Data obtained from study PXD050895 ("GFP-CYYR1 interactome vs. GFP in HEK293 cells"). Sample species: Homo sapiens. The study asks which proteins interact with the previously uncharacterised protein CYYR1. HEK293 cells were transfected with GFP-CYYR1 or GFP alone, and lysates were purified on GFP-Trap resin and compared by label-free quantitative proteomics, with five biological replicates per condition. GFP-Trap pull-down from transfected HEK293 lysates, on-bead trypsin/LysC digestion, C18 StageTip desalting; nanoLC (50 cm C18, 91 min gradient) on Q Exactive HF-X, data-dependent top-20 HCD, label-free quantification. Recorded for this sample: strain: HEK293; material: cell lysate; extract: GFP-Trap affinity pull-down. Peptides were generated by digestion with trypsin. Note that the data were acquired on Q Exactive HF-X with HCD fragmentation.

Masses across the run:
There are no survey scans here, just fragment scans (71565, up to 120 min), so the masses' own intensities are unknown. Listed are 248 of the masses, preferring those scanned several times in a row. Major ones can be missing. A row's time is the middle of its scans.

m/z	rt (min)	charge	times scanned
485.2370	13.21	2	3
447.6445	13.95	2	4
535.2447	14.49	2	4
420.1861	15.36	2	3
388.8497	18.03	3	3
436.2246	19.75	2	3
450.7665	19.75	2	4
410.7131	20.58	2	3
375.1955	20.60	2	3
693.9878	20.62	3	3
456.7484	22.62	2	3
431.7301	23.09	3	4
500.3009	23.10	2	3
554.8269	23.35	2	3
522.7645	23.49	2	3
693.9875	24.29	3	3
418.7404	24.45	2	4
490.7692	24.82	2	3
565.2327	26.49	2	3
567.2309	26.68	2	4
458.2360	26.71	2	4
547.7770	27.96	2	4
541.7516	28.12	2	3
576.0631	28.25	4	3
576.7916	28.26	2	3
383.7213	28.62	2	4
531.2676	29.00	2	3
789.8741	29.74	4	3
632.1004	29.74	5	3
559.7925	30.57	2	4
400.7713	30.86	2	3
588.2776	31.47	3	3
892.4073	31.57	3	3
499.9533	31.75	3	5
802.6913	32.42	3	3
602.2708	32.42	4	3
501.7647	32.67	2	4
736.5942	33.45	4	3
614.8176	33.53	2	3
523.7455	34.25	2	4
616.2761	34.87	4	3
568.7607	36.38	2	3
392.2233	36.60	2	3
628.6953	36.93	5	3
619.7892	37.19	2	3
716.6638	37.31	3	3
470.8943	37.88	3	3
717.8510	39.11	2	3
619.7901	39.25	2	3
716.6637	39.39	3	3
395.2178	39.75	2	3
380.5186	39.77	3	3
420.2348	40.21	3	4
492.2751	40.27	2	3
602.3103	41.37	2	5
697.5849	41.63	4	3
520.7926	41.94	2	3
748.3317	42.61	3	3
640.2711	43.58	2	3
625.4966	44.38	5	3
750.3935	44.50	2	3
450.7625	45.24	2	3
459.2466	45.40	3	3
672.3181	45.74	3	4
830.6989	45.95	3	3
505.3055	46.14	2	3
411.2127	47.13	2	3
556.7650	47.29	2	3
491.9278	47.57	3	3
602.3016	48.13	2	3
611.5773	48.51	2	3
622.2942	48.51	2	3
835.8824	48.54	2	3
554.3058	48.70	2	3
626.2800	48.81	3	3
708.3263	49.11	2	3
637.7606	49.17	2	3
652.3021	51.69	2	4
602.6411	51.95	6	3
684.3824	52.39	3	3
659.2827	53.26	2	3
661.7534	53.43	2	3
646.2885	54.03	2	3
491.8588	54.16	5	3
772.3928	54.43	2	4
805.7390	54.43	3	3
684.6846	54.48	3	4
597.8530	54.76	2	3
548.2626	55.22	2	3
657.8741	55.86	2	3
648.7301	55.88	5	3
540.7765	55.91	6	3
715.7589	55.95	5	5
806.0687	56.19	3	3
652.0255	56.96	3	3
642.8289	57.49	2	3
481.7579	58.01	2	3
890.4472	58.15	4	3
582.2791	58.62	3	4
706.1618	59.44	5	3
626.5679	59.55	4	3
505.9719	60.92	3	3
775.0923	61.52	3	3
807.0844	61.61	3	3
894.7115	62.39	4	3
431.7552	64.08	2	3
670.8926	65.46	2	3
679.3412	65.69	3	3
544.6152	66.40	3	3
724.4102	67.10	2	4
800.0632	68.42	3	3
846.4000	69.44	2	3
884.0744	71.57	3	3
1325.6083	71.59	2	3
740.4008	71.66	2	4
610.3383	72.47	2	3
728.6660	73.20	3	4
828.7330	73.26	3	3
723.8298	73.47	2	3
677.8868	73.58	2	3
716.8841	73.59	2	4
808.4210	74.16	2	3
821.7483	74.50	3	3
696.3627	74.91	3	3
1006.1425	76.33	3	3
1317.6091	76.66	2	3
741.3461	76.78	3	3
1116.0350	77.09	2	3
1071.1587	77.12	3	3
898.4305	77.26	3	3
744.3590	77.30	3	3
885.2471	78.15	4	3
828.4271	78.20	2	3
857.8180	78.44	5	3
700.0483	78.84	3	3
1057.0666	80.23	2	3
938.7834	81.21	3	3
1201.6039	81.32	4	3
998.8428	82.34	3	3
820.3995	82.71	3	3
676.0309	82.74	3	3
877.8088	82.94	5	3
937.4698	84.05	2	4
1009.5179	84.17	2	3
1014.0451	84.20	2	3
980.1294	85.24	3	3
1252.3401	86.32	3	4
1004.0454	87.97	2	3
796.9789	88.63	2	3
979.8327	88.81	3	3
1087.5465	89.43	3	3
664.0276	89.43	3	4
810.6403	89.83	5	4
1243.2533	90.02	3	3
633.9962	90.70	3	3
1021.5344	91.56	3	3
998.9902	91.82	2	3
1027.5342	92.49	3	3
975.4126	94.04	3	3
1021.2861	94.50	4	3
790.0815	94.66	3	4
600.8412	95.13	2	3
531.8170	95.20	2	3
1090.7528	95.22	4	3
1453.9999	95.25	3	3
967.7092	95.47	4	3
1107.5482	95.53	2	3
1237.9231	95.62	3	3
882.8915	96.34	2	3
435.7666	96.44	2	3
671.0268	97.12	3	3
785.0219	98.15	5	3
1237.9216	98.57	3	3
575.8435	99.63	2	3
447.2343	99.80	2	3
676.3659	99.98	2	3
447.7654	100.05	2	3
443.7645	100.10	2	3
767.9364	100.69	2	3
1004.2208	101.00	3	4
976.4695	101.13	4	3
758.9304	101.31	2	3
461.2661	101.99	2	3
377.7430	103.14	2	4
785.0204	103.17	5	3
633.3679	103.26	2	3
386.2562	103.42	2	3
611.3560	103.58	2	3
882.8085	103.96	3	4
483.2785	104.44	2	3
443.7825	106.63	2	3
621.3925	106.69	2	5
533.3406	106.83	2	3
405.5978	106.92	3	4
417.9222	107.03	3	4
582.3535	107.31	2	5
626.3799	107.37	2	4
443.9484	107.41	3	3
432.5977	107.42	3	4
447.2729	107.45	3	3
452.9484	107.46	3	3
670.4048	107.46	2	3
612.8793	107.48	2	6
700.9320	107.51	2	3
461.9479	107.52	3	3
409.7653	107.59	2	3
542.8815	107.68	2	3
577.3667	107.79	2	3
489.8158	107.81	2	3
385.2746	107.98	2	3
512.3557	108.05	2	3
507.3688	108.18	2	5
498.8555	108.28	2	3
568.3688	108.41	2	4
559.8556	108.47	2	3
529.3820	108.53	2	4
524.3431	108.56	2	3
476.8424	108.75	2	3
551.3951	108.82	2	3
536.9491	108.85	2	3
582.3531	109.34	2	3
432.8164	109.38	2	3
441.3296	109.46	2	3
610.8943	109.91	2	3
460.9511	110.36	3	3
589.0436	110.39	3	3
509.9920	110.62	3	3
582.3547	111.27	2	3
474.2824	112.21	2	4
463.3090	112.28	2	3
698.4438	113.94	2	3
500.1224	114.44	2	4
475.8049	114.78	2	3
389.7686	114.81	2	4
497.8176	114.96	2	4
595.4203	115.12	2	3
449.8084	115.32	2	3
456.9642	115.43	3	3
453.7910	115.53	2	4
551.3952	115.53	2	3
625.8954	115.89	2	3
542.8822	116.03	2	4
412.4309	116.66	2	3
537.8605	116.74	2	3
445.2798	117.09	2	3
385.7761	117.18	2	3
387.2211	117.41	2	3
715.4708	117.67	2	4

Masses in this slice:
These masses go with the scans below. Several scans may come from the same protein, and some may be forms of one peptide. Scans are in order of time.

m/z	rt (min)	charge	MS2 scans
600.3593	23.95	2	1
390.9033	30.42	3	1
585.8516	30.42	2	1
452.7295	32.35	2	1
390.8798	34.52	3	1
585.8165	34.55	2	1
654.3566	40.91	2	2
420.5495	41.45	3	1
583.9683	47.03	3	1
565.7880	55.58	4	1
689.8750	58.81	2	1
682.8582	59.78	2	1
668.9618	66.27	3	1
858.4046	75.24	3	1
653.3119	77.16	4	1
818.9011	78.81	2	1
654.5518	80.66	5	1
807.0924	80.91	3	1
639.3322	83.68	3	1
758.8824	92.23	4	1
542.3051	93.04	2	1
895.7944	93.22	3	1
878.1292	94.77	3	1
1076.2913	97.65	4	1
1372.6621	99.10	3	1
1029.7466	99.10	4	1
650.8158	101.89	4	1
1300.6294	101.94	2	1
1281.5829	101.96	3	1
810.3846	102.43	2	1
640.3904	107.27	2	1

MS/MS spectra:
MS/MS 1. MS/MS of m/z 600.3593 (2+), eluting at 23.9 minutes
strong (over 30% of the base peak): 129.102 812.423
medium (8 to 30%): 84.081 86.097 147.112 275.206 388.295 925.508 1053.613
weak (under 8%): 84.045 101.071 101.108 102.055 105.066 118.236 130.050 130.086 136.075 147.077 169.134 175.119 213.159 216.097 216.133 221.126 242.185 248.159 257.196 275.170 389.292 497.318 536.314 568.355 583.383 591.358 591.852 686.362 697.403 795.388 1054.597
What each peak is: 147.112 y_1 +K; 275.206 y_2 +K; 388.295 y_3 +L; 497.318 b_4; 568.355 b_5 +A; 697.403 b_6 +E; 812.423 b_7 +D; 925.508 b_8 +L; 1053.613 b_9 +K; 129.102 y_1-H2O; 130.086 y_1-NH3; 257.196 y_2-H2O; 795.388 b_7-NH3; 591.358 p-H2O++; 591.852 p-NH3++; 242.185 int LK; 84.045 E-H2O immonium; 84.081 K-NH3 immonium; 86.097 L/I immonium; 101.071 Q immonium; 101.108 K immonium; 102.055 E immonium
Top candidate: RVQLAEDLKK, high
From: Dynamin-like GTPase OPA1, mitochondrial (OPA1, O60313)

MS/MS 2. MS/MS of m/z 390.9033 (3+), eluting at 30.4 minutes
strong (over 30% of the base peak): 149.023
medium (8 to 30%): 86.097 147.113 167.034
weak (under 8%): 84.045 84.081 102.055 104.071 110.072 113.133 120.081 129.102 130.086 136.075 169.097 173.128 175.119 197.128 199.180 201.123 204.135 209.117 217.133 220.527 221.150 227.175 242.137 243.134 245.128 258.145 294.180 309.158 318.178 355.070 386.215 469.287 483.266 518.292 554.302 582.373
What each peak is: 147.113 y_1 +K; 204.135 y_2 +G; 318.178 y_3 +N; 518.292 y_5 +SL; 469.287 b_4; 582.373 b_5 +L; 129.102 y_1-H2O; 130.086 y_1-NH3; 84.045 Q-NH3 immonium; 84.081 K-NH3 immonium; 86.097 L/I immonium
Top candidate: IRAQLASLNGK, high
From: Deoxycytidine kinase (DCK, P27707)

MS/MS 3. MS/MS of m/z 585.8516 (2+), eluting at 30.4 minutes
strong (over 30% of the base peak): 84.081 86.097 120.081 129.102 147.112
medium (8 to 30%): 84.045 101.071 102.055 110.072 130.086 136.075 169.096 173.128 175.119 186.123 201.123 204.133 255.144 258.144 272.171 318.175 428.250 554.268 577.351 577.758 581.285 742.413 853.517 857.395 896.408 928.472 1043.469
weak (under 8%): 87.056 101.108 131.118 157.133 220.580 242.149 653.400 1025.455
Same neutral mass as scan 2, in a different charge state and at about the same time. Shared peaks include that scan's y_1, y_2 and y_3.
What each peak is: 147.112 y_1 +K; 204.133 y_2 +G; 318.175 y_3 +N; 653.400 b_6; 853.517 b_8 +SL; 129.102 y_1-H2O; 130.086 y_1-NH3; 186.123 y_2-H2O; 84.045 Q-NH3 immonium; 84.081 K-NH3 immonium; 86.097 L/I immonium; 87.056 N immonium; 101.071 Q immonium; 101.108 K immonium
Top candidate: IRAQLASLNGK, fairly high
From: Deoxycytidine kinase (DCK, P27707)

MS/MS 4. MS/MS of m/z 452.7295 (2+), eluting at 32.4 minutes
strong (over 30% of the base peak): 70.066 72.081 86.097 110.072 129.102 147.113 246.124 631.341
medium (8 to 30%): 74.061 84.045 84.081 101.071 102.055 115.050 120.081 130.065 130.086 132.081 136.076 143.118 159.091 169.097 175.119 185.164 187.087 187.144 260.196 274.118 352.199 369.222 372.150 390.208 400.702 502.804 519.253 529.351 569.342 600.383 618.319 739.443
What each peak is: 147.113 y_1 +K; 260.196 y_2 +I; 631.341 y_5 +DQQ; 274.118 b_2 +SW; 129.102 y_1-H2O; 130.086 y_1-NH3; 400.702 y_6-NH3++; 246.124 a_2; 372.150 int DQQ; 84.045 Q-NH3 immonium; 84.081 K-NH3 immonium; 86.097 L/I immonium; 101.071 Q immonium; 159.091 W immonium
Top candidate: SWDQQIK, fairly high
From: Histone RNA hairpin-binding protein (SLBP, Q14493)

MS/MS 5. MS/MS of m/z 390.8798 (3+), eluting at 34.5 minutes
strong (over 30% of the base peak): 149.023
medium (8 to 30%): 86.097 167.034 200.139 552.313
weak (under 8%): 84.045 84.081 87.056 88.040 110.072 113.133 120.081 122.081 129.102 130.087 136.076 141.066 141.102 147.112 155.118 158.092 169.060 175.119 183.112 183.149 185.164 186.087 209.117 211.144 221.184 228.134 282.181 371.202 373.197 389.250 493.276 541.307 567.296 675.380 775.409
What each peak is: 147.112 y_1 +K; 371.202 y_3 +SH; 541.307 y_5 +GI; 775.409 y_7 +AY; 493.276 y_9++ +PL; 186.087 b_2 +AN; 129.102 y_1-H2O; 130.087 y_1-NH3; 169.060 b_2-NH3; 158.092 a_2; 282.181 int PLA; 84.081 K-NH3 immonium; 86.097 L/I immonium; 87.056 N immonium; 110.072 H immonium; 136.076 Y immonium
Top candidate: ANPLAYGISHK, high
From: Activating signal cointegrator 1 complex subunit 3 (ASCC3, Q8N3C0)

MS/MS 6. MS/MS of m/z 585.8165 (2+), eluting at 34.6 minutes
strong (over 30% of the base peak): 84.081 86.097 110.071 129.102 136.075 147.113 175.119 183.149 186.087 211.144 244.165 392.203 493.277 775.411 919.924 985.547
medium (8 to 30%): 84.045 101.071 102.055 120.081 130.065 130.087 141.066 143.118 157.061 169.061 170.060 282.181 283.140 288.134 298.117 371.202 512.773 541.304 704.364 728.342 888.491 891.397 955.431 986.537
The same neutral mass as scan 5, at another charge and at about the same time. The peaks in common include that scan's b_2, y_1, y_3, y_5, y_7 and y_9++.
What each peak is: 147.113 y_1 +K; 371.202 y_3 +SH; 541.304 y_5 +GI; 704.364 y_6 +Y; 775.411 y_7 +A; 888.491 y_8 +L; 985.547 y_9 +P; 493.277 y_9++; 186.087 b_2 +AN; 283.140 b_3 +P; 129.102 y_1-H2O; 130.087 y_1-NH3; 169.061 b_2-NH3; 183.149 int PL-CO; 211.144 int PL; 282.181 int PLA; 84.081 K-NH3 immonium; 86.097 L/I immonium; 110.071 H immonium; 136.075 Y immonium
Top candidate: ANPLAYGISHK, high
From: Activating signal cointegrator 1 complex subunit 3 (ASCC3, Q8N3C0)

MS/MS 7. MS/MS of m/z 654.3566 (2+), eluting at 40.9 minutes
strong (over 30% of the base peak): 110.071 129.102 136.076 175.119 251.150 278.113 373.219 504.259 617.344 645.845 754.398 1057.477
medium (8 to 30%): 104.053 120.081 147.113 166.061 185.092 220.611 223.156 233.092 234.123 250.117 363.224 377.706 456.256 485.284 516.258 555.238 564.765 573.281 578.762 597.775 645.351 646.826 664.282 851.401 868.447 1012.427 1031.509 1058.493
What each peak is: 175.119 y_1 +R; 456.256 y_4 +PSP; 363.224 y_6++ +LR; 645.351 p-H2O++; 645.845 p-NH3++
Top candidate: NPLEELRPSPR, fairly high
From: Tastin (TROAP, Q12815)

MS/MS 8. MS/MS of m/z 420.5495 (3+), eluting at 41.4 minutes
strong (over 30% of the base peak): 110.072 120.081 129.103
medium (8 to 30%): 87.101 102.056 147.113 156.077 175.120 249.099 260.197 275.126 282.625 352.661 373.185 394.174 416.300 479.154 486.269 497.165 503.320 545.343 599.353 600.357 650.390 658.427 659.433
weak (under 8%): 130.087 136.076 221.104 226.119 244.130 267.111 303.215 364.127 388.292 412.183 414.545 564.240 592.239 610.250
What each peak is: 147.113 y_1 +K; 260.197 y_2 +L; 388.292 y_3 +K; 503.320 y_4 +D; 650.390 y_5 +F; 267.111 b_2 +EH; 497.165 b_4 +DD; 610.250 b_5 +I; 129.103 y_1-H2O; 130.087 y_1-NH3; 249.099 b_2-H2O; 364.127 b_3-H2O; 479.154 b_4-H2O; 592.239 b_5-H2O; 102.056 a_1; 414.545 p-H2O+++; 244.130 int DK; 110.072 H immonium; 120.081 F immonium
Top candidate: EHDDIFDKLK, fairly high
From: Dynamin-like GTPase OPA1, mitochondrial (OPA1, O60313)

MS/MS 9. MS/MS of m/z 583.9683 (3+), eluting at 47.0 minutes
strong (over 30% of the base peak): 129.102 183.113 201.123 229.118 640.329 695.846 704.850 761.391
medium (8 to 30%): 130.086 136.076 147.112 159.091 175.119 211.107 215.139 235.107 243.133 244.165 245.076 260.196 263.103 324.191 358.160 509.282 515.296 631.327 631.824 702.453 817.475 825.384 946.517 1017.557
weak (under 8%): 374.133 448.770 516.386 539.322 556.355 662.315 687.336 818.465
What each peak is: 147.112 y_1 +K; 260.196 y_2 +I; 516.386 y_4 +KK; 702.453 y_6 +GE; 817.475 y_7 +D; 946.517 y_8 +E; 1017.557 y_9 +A; 509.282 y_9++; 640.329 y_11++ +DF; 704.850 y_12++ +E; 761.391 y_13++ +L; 229.118 b_2 +EV; 129.102 y_1-H2O; 130.086 y_1-NH3; 631.327 y_11-H2O++; 695.846 y_12-H2O++; 211.107 b_2-H2O; 324.191 b_3-H2O; 201.123 a_2; 215.139 int LE-CO; 235.107 int DF-CO; 243.133 int LE; 245.076 int ED; 263.103 int DF; 358.160 int LED; 631.824 y_11-H2O++ 13C
Top candidate: EVLEDFAEDGEKKIK, high
From: Dynamin-like GTPase OPA1, mitochondrial (OPA1, O60313)

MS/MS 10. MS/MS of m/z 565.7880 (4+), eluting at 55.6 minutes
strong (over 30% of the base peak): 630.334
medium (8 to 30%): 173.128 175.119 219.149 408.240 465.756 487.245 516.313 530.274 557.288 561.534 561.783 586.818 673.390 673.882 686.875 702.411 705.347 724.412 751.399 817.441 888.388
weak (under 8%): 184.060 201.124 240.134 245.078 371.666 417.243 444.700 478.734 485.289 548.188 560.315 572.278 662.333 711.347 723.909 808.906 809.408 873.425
What each peak is: -
Top candidate: no reliable match

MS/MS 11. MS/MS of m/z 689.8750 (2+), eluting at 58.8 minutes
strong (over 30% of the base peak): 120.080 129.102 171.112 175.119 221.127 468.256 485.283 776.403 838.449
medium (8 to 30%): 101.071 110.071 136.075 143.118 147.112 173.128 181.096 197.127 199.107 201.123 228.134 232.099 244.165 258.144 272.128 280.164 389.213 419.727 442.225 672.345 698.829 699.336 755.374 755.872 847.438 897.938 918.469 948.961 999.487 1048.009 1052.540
What each peak is: 175.119 y_1 +R; 838.449 y_9; 419.727 y_9++; 1052.540 y_11 +DV; 171.112 b_2 +GL; 228.134 b_3 +G; 442.225 b_5 +VD; 143.118 a_2; 101.071 Q immonium
Top candidate: GLGVDVPGVGQAPGR, fairly high
From: 2-oxoglutarate and iron-dependent oxygenase JMJD4 (JMJD4, Q9H9V9)

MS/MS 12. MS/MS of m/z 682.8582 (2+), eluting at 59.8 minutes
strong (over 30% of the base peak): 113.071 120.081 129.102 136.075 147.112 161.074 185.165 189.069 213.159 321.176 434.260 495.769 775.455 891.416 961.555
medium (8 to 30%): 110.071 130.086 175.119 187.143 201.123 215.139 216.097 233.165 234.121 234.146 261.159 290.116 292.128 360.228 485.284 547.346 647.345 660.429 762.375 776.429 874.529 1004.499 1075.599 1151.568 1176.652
What each peak is: -
Top candidate: none found

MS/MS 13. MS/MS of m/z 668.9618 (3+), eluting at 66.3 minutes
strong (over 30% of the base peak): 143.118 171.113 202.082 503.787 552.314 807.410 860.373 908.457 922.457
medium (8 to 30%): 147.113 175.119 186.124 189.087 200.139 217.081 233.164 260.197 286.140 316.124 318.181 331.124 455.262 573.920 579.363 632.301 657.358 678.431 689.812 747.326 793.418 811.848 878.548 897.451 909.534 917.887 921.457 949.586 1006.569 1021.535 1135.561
What each peak is: 175.119 y_1 +R; 632.301 y_9++; 689.812 y_10++ +D; 747.326 y_11++ +D; 811.848 y_12++ +E; 860.373 y_13++ +P; 573.920 y_13+++; 917.887 y_14++ +D; 171.113 b_2 +AV; 286.140 b_3 +D; 143.118 a_2
Top candidate: AVDPEDDFQREMSFYR, fairly high
From: Probable rRNA-processing protein EBP2 (EBNA1BP2, Q99848)
Likely also present: SENLGQGDKPDYFSSVATVVYLRK [z=4] - 147.113 y_1; 217.081 b_2; 331.124 b_3; 579.363 y_4; 678.431 y_5; 878.548 y_7; 949.586 y_8

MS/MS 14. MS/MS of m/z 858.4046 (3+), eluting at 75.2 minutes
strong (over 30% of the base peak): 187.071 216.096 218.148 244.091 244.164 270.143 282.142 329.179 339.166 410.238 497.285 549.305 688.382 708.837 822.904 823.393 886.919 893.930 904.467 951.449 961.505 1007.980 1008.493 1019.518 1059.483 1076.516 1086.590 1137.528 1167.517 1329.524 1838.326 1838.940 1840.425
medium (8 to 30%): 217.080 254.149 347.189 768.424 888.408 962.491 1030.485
What each peak is: 218.148 y_2 +AK; 347.189 y_3 +E; 688.382 y_6 +DLI; 904.467 y_8 +CI; 888.408 y_15++; 1059.483 y_18++ +NEV; 1137.528 y_20++ +GV; 187.071 b_2 +EG; 329.179 y_3-H2O; 282.142 b_3-H2O; 339.166 b_4-H2O
Top candidate: EGLGVNEVHYVDNQDCIDLIEAK, fairly high
From: Unconventional myosin-VI (MYO6, Q9UM54)

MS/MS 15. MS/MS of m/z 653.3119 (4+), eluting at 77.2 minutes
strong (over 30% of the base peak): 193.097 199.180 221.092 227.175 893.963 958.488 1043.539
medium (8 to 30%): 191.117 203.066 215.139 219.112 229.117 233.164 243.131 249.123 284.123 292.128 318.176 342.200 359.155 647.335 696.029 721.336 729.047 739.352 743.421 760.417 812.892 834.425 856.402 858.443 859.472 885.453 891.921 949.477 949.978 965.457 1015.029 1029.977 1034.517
What each peak is: 721.336 y_6; 834.425 y_7 +L; 739.352 y_13++; 812.892 y_14++ +F; 856.402 y_15++ +S; 891.921 y_16++ +A; 965.457 y_17++ +F; 1029.977 y_18++ +E; 221.092 b_2 +GY; 292.128 b_3 +A; 193.097 a_2
Top candidate: GYAFIEFASFEDAKEALNSCNKR, high
From: Nucleolin (NCL, P19338)

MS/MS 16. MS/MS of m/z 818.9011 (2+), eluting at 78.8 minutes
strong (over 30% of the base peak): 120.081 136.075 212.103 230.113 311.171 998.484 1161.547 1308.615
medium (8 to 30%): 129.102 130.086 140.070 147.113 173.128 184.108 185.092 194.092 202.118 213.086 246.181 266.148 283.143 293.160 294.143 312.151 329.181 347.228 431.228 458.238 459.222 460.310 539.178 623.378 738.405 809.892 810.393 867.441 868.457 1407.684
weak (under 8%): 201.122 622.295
What each peak is: 147.113 y_1 +K; 246.181 y_2 +V; 347.228 y_3 +T; 460.310 y_4 +L; 623.378 y_5 +Y; 738.405 y_6 +D; 867.441 y_7 +E; 998.484 y_8 +M; 1161.547 y_9 +Y; 1308.615 y_10 +F; 1407.684 y_11 +V; 230.113 b_2 +QT; 329.181 b_3 +V; 129.102 y_1-H2O; 130.086 y_1-NH3; 212.103 b_2-H2O; 213.086 b_2-NH3; 311.171 b_3-H2O; 458.238 b_4-H2O; 459.222 b_4-NH3; 202.118 a_2; 809.892 p-H2O++; 173.128 int TV-CO; 201.122 int TV; 539.178 int YMED; 120.081 F immonium; 136.075 Y immonium; 810.393 p-H2O++ 13C
Top candidate: QTVFYMEDYLTVK, high
From: Protein arginine N-methyltransferase 1 (PRMT1, Q99873)

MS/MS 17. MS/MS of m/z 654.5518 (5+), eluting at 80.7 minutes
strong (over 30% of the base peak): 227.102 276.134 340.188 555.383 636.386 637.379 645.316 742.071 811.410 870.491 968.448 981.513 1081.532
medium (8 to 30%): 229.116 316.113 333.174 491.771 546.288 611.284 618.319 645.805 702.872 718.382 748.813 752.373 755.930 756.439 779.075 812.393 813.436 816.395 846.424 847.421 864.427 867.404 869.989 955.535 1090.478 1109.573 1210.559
What each peak is: 555.383 y_5; 755.930 y_13++; 813.436 y_14++ +D; 869.989 y_15++ +L; 718.382 y_19+++; 742.071 y_20+++ +A; 618.319 b_6; 846.424 b_8 +LD; 847.421 b_8 13C; 870.491 y_15++ 13C
Top candidate: AAFQSLLDAQADEAVLDHPDLKHIDPVVLK, low
From: COMM domain-containing protein 3 (COMMD3, Q9UBI1), if the peptide is right

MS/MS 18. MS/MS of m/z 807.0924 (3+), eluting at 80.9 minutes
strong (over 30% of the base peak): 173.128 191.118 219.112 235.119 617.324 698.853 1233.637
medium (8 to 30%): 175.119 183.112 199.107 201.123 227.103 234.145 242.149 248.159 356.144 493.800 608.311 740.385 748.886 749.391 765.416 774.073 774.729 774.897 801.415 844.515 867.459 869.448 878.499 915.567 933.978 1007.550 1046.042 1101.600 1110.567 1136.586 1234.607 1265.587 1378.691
What each peak is: 234.145 y_2 +SK; 844.515 y_7; 915.567 y_8 +A; 493.800 y_9++ +A; 1101.600 y_10 +D; 867.459 y_15++; 1046.042 y_18++ +DEL; 740.385 y_19+++ +Q; 201.123 b_2 +VT; 183.112 b_2-H2O; 173.128 a_2; 801.415 p-NH3+++
Top candidate: VTQDELKEVFEDAAEIRLVSK, fairly high
From: Nucleolin (NCL, P19338)
Likely also present: AFYPEEISSMVLTK [z=2] - 219.112 b_2; 248.159 y_2; 765.416 y_7; 878.499 y_8; 1136.586 y_10; 1233.637 y_11

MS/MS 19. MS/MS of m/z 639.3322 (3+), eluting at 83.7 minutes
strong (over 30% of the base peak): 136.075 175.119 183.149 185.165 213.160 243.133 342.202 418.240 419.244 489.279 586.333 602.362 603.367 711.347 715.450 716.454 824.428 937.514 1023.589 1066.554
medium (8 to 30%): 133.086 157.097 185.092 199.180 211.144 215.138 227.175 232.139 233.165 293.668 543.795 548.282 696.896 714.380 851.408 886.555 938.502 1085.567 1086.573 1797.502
What each peak is: 175.119 y_1 +R; 232.139 y_2 +G; 586.333 y_6; 293.668 y_6++; 1086.573 y_10; 543.795 y_10++
Top candidate: [+42.0106]-MAAASGSVLQRCIVSPAGR, low
From: Lysophospholipase-like protein 1 (LYPLAL1, Q5VWZ2), if the peptide is right
Likely also present: VLEILYEFPR [z=2] - 213.160 b_2; 342.202 b_3; 548.282 y_4; 711.347 y_5; 824.428 y_6; 937.514 y_7; 1066.554 y_8

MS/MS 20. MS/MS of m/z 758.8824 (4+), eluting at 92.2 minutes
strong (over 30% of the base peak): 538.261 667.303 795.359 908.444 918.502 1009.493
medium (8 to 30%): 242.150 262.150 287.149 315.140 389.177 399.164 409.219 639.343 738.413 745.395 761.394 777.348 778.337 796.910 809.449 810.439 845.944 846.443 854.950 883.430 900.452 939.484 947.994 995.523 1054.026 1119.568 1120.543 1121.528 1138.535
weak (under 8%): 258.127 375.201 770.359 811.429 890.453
What each peak is: 262.150 y_2 +SR; 409.219 y_3 +F; 538.261 y_4 +E; 667.303 y_5 +E; 795.359 y_6 +Q; 908.444 y_7 +L; 1009.493 y_8 +T; 1138.535 y_9 +E; 900.452 b_7; 854.950 b_15++; 947.994 b_16++ +W; 1119.568 b_19++ +ETL; 777.348 y_6-H2O; 778.337 y_6-NH3; 389.177 y_6-H2O++; 399.164 b_3-NH3; 883.430 b_7-NH3; 845.944 b_15-H2O++; 846.443 b_15-NH3++; 939.484 b_16-NH3++; 1054.026 b_18-H2O++; 287.149 a_2; 242.150 int QL; 639.343 int PNKAVE
Top candidate: QWTDKQLPNKAVEVAWETLQEEFSR, fairly high
From: Dynamin-like GTPase OPA1, mitochondrial (OPA1, O60313)

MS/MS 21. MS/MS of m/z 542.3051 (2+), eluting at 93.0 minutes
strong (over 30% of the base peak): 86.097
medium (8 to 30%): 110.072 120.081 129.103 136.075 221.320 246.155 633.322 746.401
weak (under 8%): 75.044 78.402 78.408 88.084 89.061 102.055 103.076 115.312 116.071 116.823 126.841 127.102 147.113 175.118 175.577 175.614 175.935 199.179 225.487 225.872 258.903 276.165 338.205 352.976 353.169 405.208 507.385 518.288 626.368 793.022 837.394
What each peak is: 175.118 y_1 +R; 276.165 y_2 +T; 405.208 y_3 +E; 518.288 y_4 +L; 633.322 y_5 +D; 746.401 y_6 +I; 338.205 b_3 +[-17.0265]-QLI; 86.097 L/I immonium; 102.055 E immonium
Top candidate: [-17.0265]-QLIIDLETR, high
From: Caspase-9 (CASP9, P55211)

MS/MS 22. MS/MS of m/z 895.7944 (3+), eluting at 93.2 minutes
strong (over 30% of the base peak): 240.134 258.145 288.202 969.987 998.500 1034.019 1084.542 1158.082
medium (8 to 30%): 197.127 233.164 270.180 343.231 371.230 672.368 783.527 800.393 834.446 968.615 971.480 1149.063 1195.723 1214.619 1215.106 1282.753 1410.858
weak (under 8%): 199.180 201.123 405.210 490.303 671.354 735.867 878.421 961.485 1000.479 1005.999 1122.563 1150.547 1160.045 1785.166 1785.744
What each peak is: 834.446 y_8; 671.354 y_12++; 800.393 y_14++ +EE; 969.987 y_17++ +PLE; 998.500 y_18++ +G; 1034.019 y_19++ +A; 1084.542 y_20++ +T; 1158.082 y_21++ +F; 1214.619 y_22++ +L; 258.145 b_3 +GSL; 371.230 b_4 +L; 1149.063 y_21-H2O++; 240.134 b_3-H2O; 672.368 b_7-H2O; 201.123 int SL; 405.210 int FSGI
Top candidate: GSLLFTAGPLEEERFGFPAFSGISR, fairly high
From: Biliverdin reductase A (BLVRA, P53004)

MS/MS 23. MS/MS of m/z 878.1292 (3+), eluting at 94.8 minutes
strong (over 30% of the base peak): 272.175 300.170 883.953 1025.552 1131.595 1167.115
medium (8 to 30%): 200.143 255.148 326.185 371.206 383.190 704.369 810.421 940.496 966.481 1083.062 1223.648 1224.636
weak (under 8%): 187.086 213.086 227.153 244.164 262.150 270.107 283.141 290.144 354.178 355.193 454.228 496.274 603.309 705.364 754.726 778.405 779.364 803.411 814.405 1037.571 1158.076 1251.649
What each peak is: 290.144 y_2 +DR; 603.309 y_5 +AIE; 803.411 y_7 +VT; 966.481 y_8 +Y; 1251.649 y_11 +ATL; 810.421 y_14++ +PDR; 883.953 y_15++ +F; 940.496 y_16++ +I; 1025.552 y_18++ +GL; 1083.062 y_19++ +D; 1131.595 y_20++ +P; 754.726 y_20+++; 1167.115 y_21++ +A; 778.405 y_21+++; 1223.648 y_22++ +L; 300.170 b_2 +WL; 371.206 b_3 +A; 272.175 a_2; 213.086 int PD; 270.107 int PDG; 383.190 int PDGL; 496.274 int PDGLI
Top candidate: WLAPDGLIFPDRATLYVTAIEDR, high
From: Protein arginine N-methyltransferase 1 (PRMT1, Q99873)

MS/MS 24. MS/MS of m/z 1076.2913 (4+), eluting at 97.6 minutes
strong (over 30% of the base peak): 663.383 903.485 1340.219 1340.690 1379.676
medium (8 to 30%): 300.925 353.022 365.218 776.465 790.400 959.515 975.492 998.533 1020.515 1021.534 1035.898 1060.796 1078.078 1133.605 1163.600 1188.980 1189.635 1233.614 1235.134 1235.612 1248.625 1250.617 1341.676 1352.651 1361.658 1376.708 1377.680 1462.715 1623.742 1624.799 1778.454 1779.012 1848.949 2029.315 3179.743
What each peak is: 365.218 y_3 +AFK; 663.383 y_6 +GQL; 776.465 y_7 +I; 1020.515 y_9 +DE; 1133.605 y_10 +L; 1248.625 y_11 +D; 1376.708 y_12 +Q; 1848.949 y_16; 1235.134 y_21++; 1340.219 y_23++ +PL; 790.400 b_6; 903.485 b_7 +I; 1163.600 b_9 +PY; 1250.617 b_10 +S; 1379.676 b_11 +E; 1623.742 b_13 +PM[+15.9949]; 1233.614 b_10-NH3; 1361.658 b_11-H2O
Top candidate: LYEEVRIPYSEPM[+15.9949]PLSFEEKPVYIQDLDEIGQLAFK, fairly high
From: Activating signal cointegrator 1 complex subunit 3 (ASCC3, Q8N3C0)

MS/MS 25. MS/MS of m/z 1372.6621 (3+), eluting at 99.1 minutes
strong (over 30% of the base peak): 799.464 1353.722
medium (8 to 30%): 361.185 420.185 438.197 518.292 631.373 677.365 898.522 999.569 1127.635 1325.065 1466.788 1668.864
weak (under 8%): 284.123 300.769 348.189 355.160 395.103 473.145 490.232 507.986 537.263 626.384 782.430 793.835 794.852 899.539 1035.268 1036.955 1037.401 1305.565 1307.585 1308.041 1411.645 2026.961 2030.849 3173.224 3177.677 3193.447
What each peak is: 348.189 y_3 +SNK; 518.292 y_5 +GL; 631.373 y_6 +L; 799.464 y_8 +PA; 898.522 y_9 +V; 999.569 y_10 +T; 1127.635 y_12 +GA; 1353.722 y_14 +PE; 677.365 y_14++; 1466.788 y_15 +L; 1668.864 y_17 +SD; 361.185 b_3 +NFV; 490.232 b_4 +E; 1411.645 b_13; 782.430 y_8-NH3; 1307.585 b_12-NH3; 284.123 int PEG; 355.160 int PEGA
Top candidate: NFVENFCAITGQSLNHVLCNQDSDLPEGATVPALGLSNK, fairly high
From: Elongator complex protein 2 (ELP2, Q6IA86)

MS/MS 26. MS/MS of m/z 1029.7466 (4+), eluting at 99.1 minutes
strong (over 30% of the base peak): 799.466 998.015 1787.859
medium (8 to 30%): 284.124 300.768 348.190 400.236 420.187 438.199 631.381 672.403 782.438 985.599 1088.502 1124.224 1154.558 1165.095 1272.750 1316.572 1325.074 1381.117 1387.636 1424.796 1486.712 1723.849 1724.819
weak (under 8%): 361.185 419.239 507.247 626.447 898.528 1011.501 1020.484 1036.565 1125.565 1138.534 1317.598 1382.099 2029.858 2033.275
The same neutral mass as scan 25, at another charge and at about the same time. Recurring here: that scan's b_3, y_3, y_6, y_8 and y_9.
What each peak is: 348.190 y_3 +SNK; 631.381 y_6 +LGL; 799.466 y_8 +PA; 400.236 y_8++; 898.528 y_9 +V; 361.185 b_3 +NFV; 782.438 y_8-NH3; 1316.572 b_24-H2O++; 284.124 int PEG
Top candidate: NFVENFCAITGQSLNHVLCNQDSDLPEGATVPALGLSNK, low
From: Elongator complex protein 2 (ELP2, Q6IA86), if the peptide is right
Likely also present: VLVDMSRVQDDEVGDGTTSVTVLAAELLR [z=3] - 672.403 y_6; 985.599 y_9; 1272.750 y_12; 1486.712 b_13

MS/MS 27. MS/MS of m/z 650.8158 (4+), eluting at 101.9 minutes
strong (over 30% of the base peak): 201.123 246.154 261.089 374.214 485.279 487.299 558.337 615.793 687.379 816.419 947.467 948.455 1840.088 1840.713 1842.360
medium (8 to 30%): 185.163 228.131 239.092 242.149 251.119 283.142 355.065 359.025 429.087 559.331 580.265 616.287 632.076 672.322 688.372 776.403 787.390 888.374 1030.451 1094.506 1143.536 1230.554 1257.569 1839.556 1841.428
What each peak is: 246.154 y_2 +AR; 374.214 y_3 +Q; 487.299 y_4 +L; 558.337 y_5 +A; 687.379 y_6 +E; 816.419 y_7 +E; 947.467 y_8 +M; 1257.569 y_10 +YF; 201.123 b_2 +SI; 787.390 b_7; 580.265 b_10++ +WDA; 1230.554 b_11 +A; 615.793 b_11++; 672.322 b_12++ +I; 242.149 int LQ; 261.089 int ME
Top candidate: SISDKQQWDAAIYFMEEALQAR, high
From: Dynamin-like GTPase OPA1, mitochondrial (OPA1, O60313)

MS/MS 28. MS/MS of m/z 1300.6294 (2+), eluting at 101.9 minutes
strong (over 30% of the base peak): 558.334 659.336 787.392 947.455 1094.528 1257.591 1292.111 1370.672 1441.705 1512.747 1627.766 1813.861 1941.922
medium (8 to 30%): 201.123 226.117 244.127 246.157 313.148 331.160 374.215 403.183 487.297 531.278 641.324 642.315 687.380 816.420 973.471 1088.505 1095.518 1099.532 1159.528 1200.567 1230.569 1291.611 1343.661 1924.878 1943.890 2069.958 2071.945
The same neutral mass as scan 27, at another charge and at about the same time. The peaks in common include scan 27's y_2, y_3, y_4, y_5, y_6, y_7, y_8 and y_10.
What each peak is: 246.157 y_2 +AR; 374.215 y_3 +Q; 487.297 y_4 +L; 558.334 y_5 +A; 687.380 y_6 +E; 816.420 y_7 +E; 947.455 y_8 +M; 1094.528 y_9 +F; 1257.591 y_10 +Y; 1370.672 y_11 +I; 1441.705 y_12 +A; 1512.747 y_13 +A; 1627.766 y_14 +D; 1813.861 y_15 +W; 1941.922 y_16 +Q; 2069.958 y_17 +Q; 1099.532 y_18++ +K; 1200.567 y_20++ +SD; 201.123 b_2 +SI; 403.183 b_4 +SD; 531.278 b_5 +K; 659.336 b_6 +Q; 787.392 b_7 +Q; 973.471 b_8 +W; 1088.505 b_9 +D; 1159.528 b_10 +A; 1230.569 b_11 +A; 1343.661 b_12 +I; 1924.878 y_16-NH3; 641.324 b_6-H2O; 642.315 b_6-NH3; 1291.611 p-H2O++; 1292.111 p-NH3++; 244.127 int DK; 313.148 int SDK-H2O; 331.160 int SDK
Top candidate: SISDKQQWDAAIYFMEEALQAR, high
From: Dynamin-like GTPase OPA1, mitochondrial (OPA1, O60313)

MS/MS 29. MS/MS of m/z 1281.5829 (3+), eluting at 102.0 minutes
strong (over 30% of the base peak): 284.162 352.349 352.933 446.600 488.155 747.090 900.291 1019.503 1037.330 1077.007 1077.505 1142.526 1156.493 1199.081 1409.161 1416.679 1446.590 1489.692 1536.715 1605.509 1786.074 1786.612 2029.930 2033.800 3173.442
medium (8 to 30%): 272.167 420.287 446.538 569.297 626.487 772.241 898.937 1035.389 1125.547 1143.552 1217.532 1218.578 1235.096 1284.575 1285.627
What each peak is: 772.241 y_7; 900.291 y_8 +Q; 1446.590 y_14; 1156.493 b_11; 1284.575 b_12 +K; 898.937 b_17++; 1019.503 b_19++ +LQ; 1077.007 b_20++ +D; 1142.526 b_21++ +M; 1199.081 b_22++ +L; 284.162 b_3-H2O; 1077.505 b_20++ 13C
Top candidate: STLAESSDHVEKSPQSLLQDMLATGGFLQGDEADCY, low
From: Integrator complex assembly factor BRAT1 (BRAT1, Q6PJG6), if the peptide is right

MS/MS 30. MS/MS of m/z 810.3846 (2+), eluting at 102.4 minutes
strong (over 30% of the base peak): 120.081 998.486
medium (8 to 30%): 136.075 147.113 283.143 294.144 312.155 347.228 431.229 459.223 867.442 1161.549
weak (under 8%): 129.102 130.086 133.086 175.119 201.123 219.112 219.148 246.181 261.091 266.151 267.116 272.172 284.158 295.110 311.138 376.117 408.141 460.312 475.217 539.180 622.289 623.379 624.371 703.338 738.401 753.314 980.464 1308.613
Relative to scan 16, the neutral mass is about 17.03 Da lighter. Shared peaks include scan 16's y_3, y_4, y_5, y_6, y_7, y_8, y_9 and y_10. Moved by the same mass: scan 16's b_3 to 312.155.
What each peak is: 147.113 y_1 +K; 246.181 y_2 +V; 347.228 y_3 +T; 460.312 y_4 +L; 623.379 y_5 +Y; 738.401 y_6 +D; 867.442 y_7 +E; 998.486 y_8 +M; 1161.549 y_9 +Y; 1308.613 y_10 +F; 312.155 b_3 +[-17.0265]-QTV; 459.223 b_4 +F; 622.289 b_5 +Y; 129.102 y_1-H2O; 130.086 y_1-NH3; 294.144 b_3-H2O; 284.158 a_3; 431.229 a_4; 201.123 int TV; 261.091 int ME; 267.116 int YM-CO; 283.143 int FY-CO; 295.110 int YM; 311.138 int FY; 376.117 int MED; 408.141 int EDY; 539.180 int YMED; 120.081 F immonium; 136.075 Y immonium
Top candidate: [-17.0265]-QTVFYMEDYLTVK, high
From: Protein arginine N-methyltransferase 1 (PRMT1, Q99873)

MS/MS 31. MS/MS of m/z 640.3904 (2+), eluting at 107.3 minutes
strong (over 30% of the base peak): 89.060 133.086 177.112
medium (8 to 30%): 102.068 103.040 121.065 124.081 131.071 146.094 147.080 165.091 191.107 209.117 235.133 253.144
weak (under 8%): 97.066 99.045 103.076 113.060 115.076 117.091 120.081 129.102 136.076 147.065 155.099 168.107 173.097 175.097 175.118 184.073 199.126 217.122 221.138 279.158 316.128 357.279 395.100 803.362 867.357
What each peak is: -
Top candidate: unassigned

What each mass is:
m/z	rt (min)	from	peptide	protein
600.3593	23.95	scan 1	RVQLAEDLKK	OPA1
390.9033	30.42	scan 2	IRAQLASLNGK	DCK
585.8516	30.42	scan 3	IRAQLASLNGK	DCK
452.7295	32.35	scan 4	SWDQQIK	SLBP
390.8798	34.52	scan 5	ANPLAYGISHK	ASCC3
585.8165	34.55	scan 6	ANPLAYGISHK	ASCC3
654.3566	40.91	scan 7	NPLEELRPSPR	TROAP
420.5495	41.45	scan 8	EHDDIFDKLK	OPA1
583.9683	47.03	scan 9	EVLEDFAEDGEKKIK	OPA1
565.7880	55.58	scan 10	unknown	-
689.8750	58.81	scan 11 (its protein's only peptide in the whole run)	GLGVDVPGVGQAPGR	JMJD4 (rests on one peptide)
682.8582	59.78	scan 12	unknown	-
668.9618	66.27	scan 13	AVDPEDDFQREMSFYR	EBNA1BP2
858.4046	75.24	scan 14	EGLGVNEVHYVDNQDCIDLIEAK	MYO6
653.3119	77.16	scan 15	GYAFIEFASFEDAKEALNSCNKR	NCL
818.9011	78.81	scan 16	QTVFYMEDYLTVK	PRMT1
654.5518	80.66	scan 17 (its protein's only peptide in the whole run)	AAFQSLLDAQADEAVLDHPDLKHIDPVVLK (uncertain)	COMMD3, if the peptide is right (rests on one peptide)
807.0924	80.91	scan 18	VTQDELKEVFEDAAEIRLVSK	NCL
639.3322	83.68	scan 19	[+42.0106]-MAAASGSVLQRCIVSPAGR (uncertain)	LYPLAL1, if the peptide is right
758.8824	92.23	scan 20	QWTDKQLPNKAVEVAWETLQEEFSR	OPA1
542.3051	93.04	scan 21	[-17.0265]-QLIIDLETR	CASP9
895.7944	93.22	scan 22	GSLLFTAGPLEEERFGFPAFSGISR	BLVRA
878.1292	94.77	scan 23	WLAPDGLIFPDRATLYVTAIEDR	PRMT1
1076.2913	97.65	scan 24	LYEEVRIPYSEPM[+15.9949]PLSFEEKPVYIQDLDEIGQLAFK	ASCC3
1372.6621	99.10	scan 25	NFVENFCAITGQSLNHVLCNQDSDLPEGATVPALGLSNK	ELP2
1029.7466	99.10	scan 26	NFVENFCAITGQSLNHVLCNQDSDLPEGATVPALGLSNK (uncertain)	ELP2, if the peptide is right
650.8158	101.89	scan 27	SISDKQQWDAAIYFMEEALQAR	OPA1
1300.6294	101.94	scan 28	SISDKQQWDAAIYFMEEALQAR	OPA1
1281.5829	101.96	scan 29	STLAESSDHVEKSPQSLLQDMLATGGFLQGDEADCY (uncertain)	BRAT1, if the peptide is right
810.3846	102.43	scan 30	[-17.0265]-QTVFYMEDYLTVK	PRMT1
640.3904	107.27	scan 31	unknown	-

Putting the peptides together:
- Scans 1, 8, 9, 20, 27 and 28: 5 peptides of Dynamin-like GTPase OPA1, mitochondrial (OPA1, O60313). These scans cover residues 659-683, 692-701, 734-755, 912-926 and 932-941 of its 960 residues.
- Scans 5, 6 and 24: 2 peptides of Activating signal cointegrator 1 complex subunit 3 (ASCC3, Q8N3C0). These scans cover residues 437-472 and 928-938 of its 2202 residues.
- Scans 15 and 18: 2 peptides of Nucleolin (NCL, P19338). These scans cover residues 404-424 and 524-546 of its 710 residues.
- Scans 16, 23 and 30: 2 peptides of Protein arginine N-methyltransferase 1 (PRMT1, Q99873). These scans cover residues 184-206 and 314-326 of its 371 residues.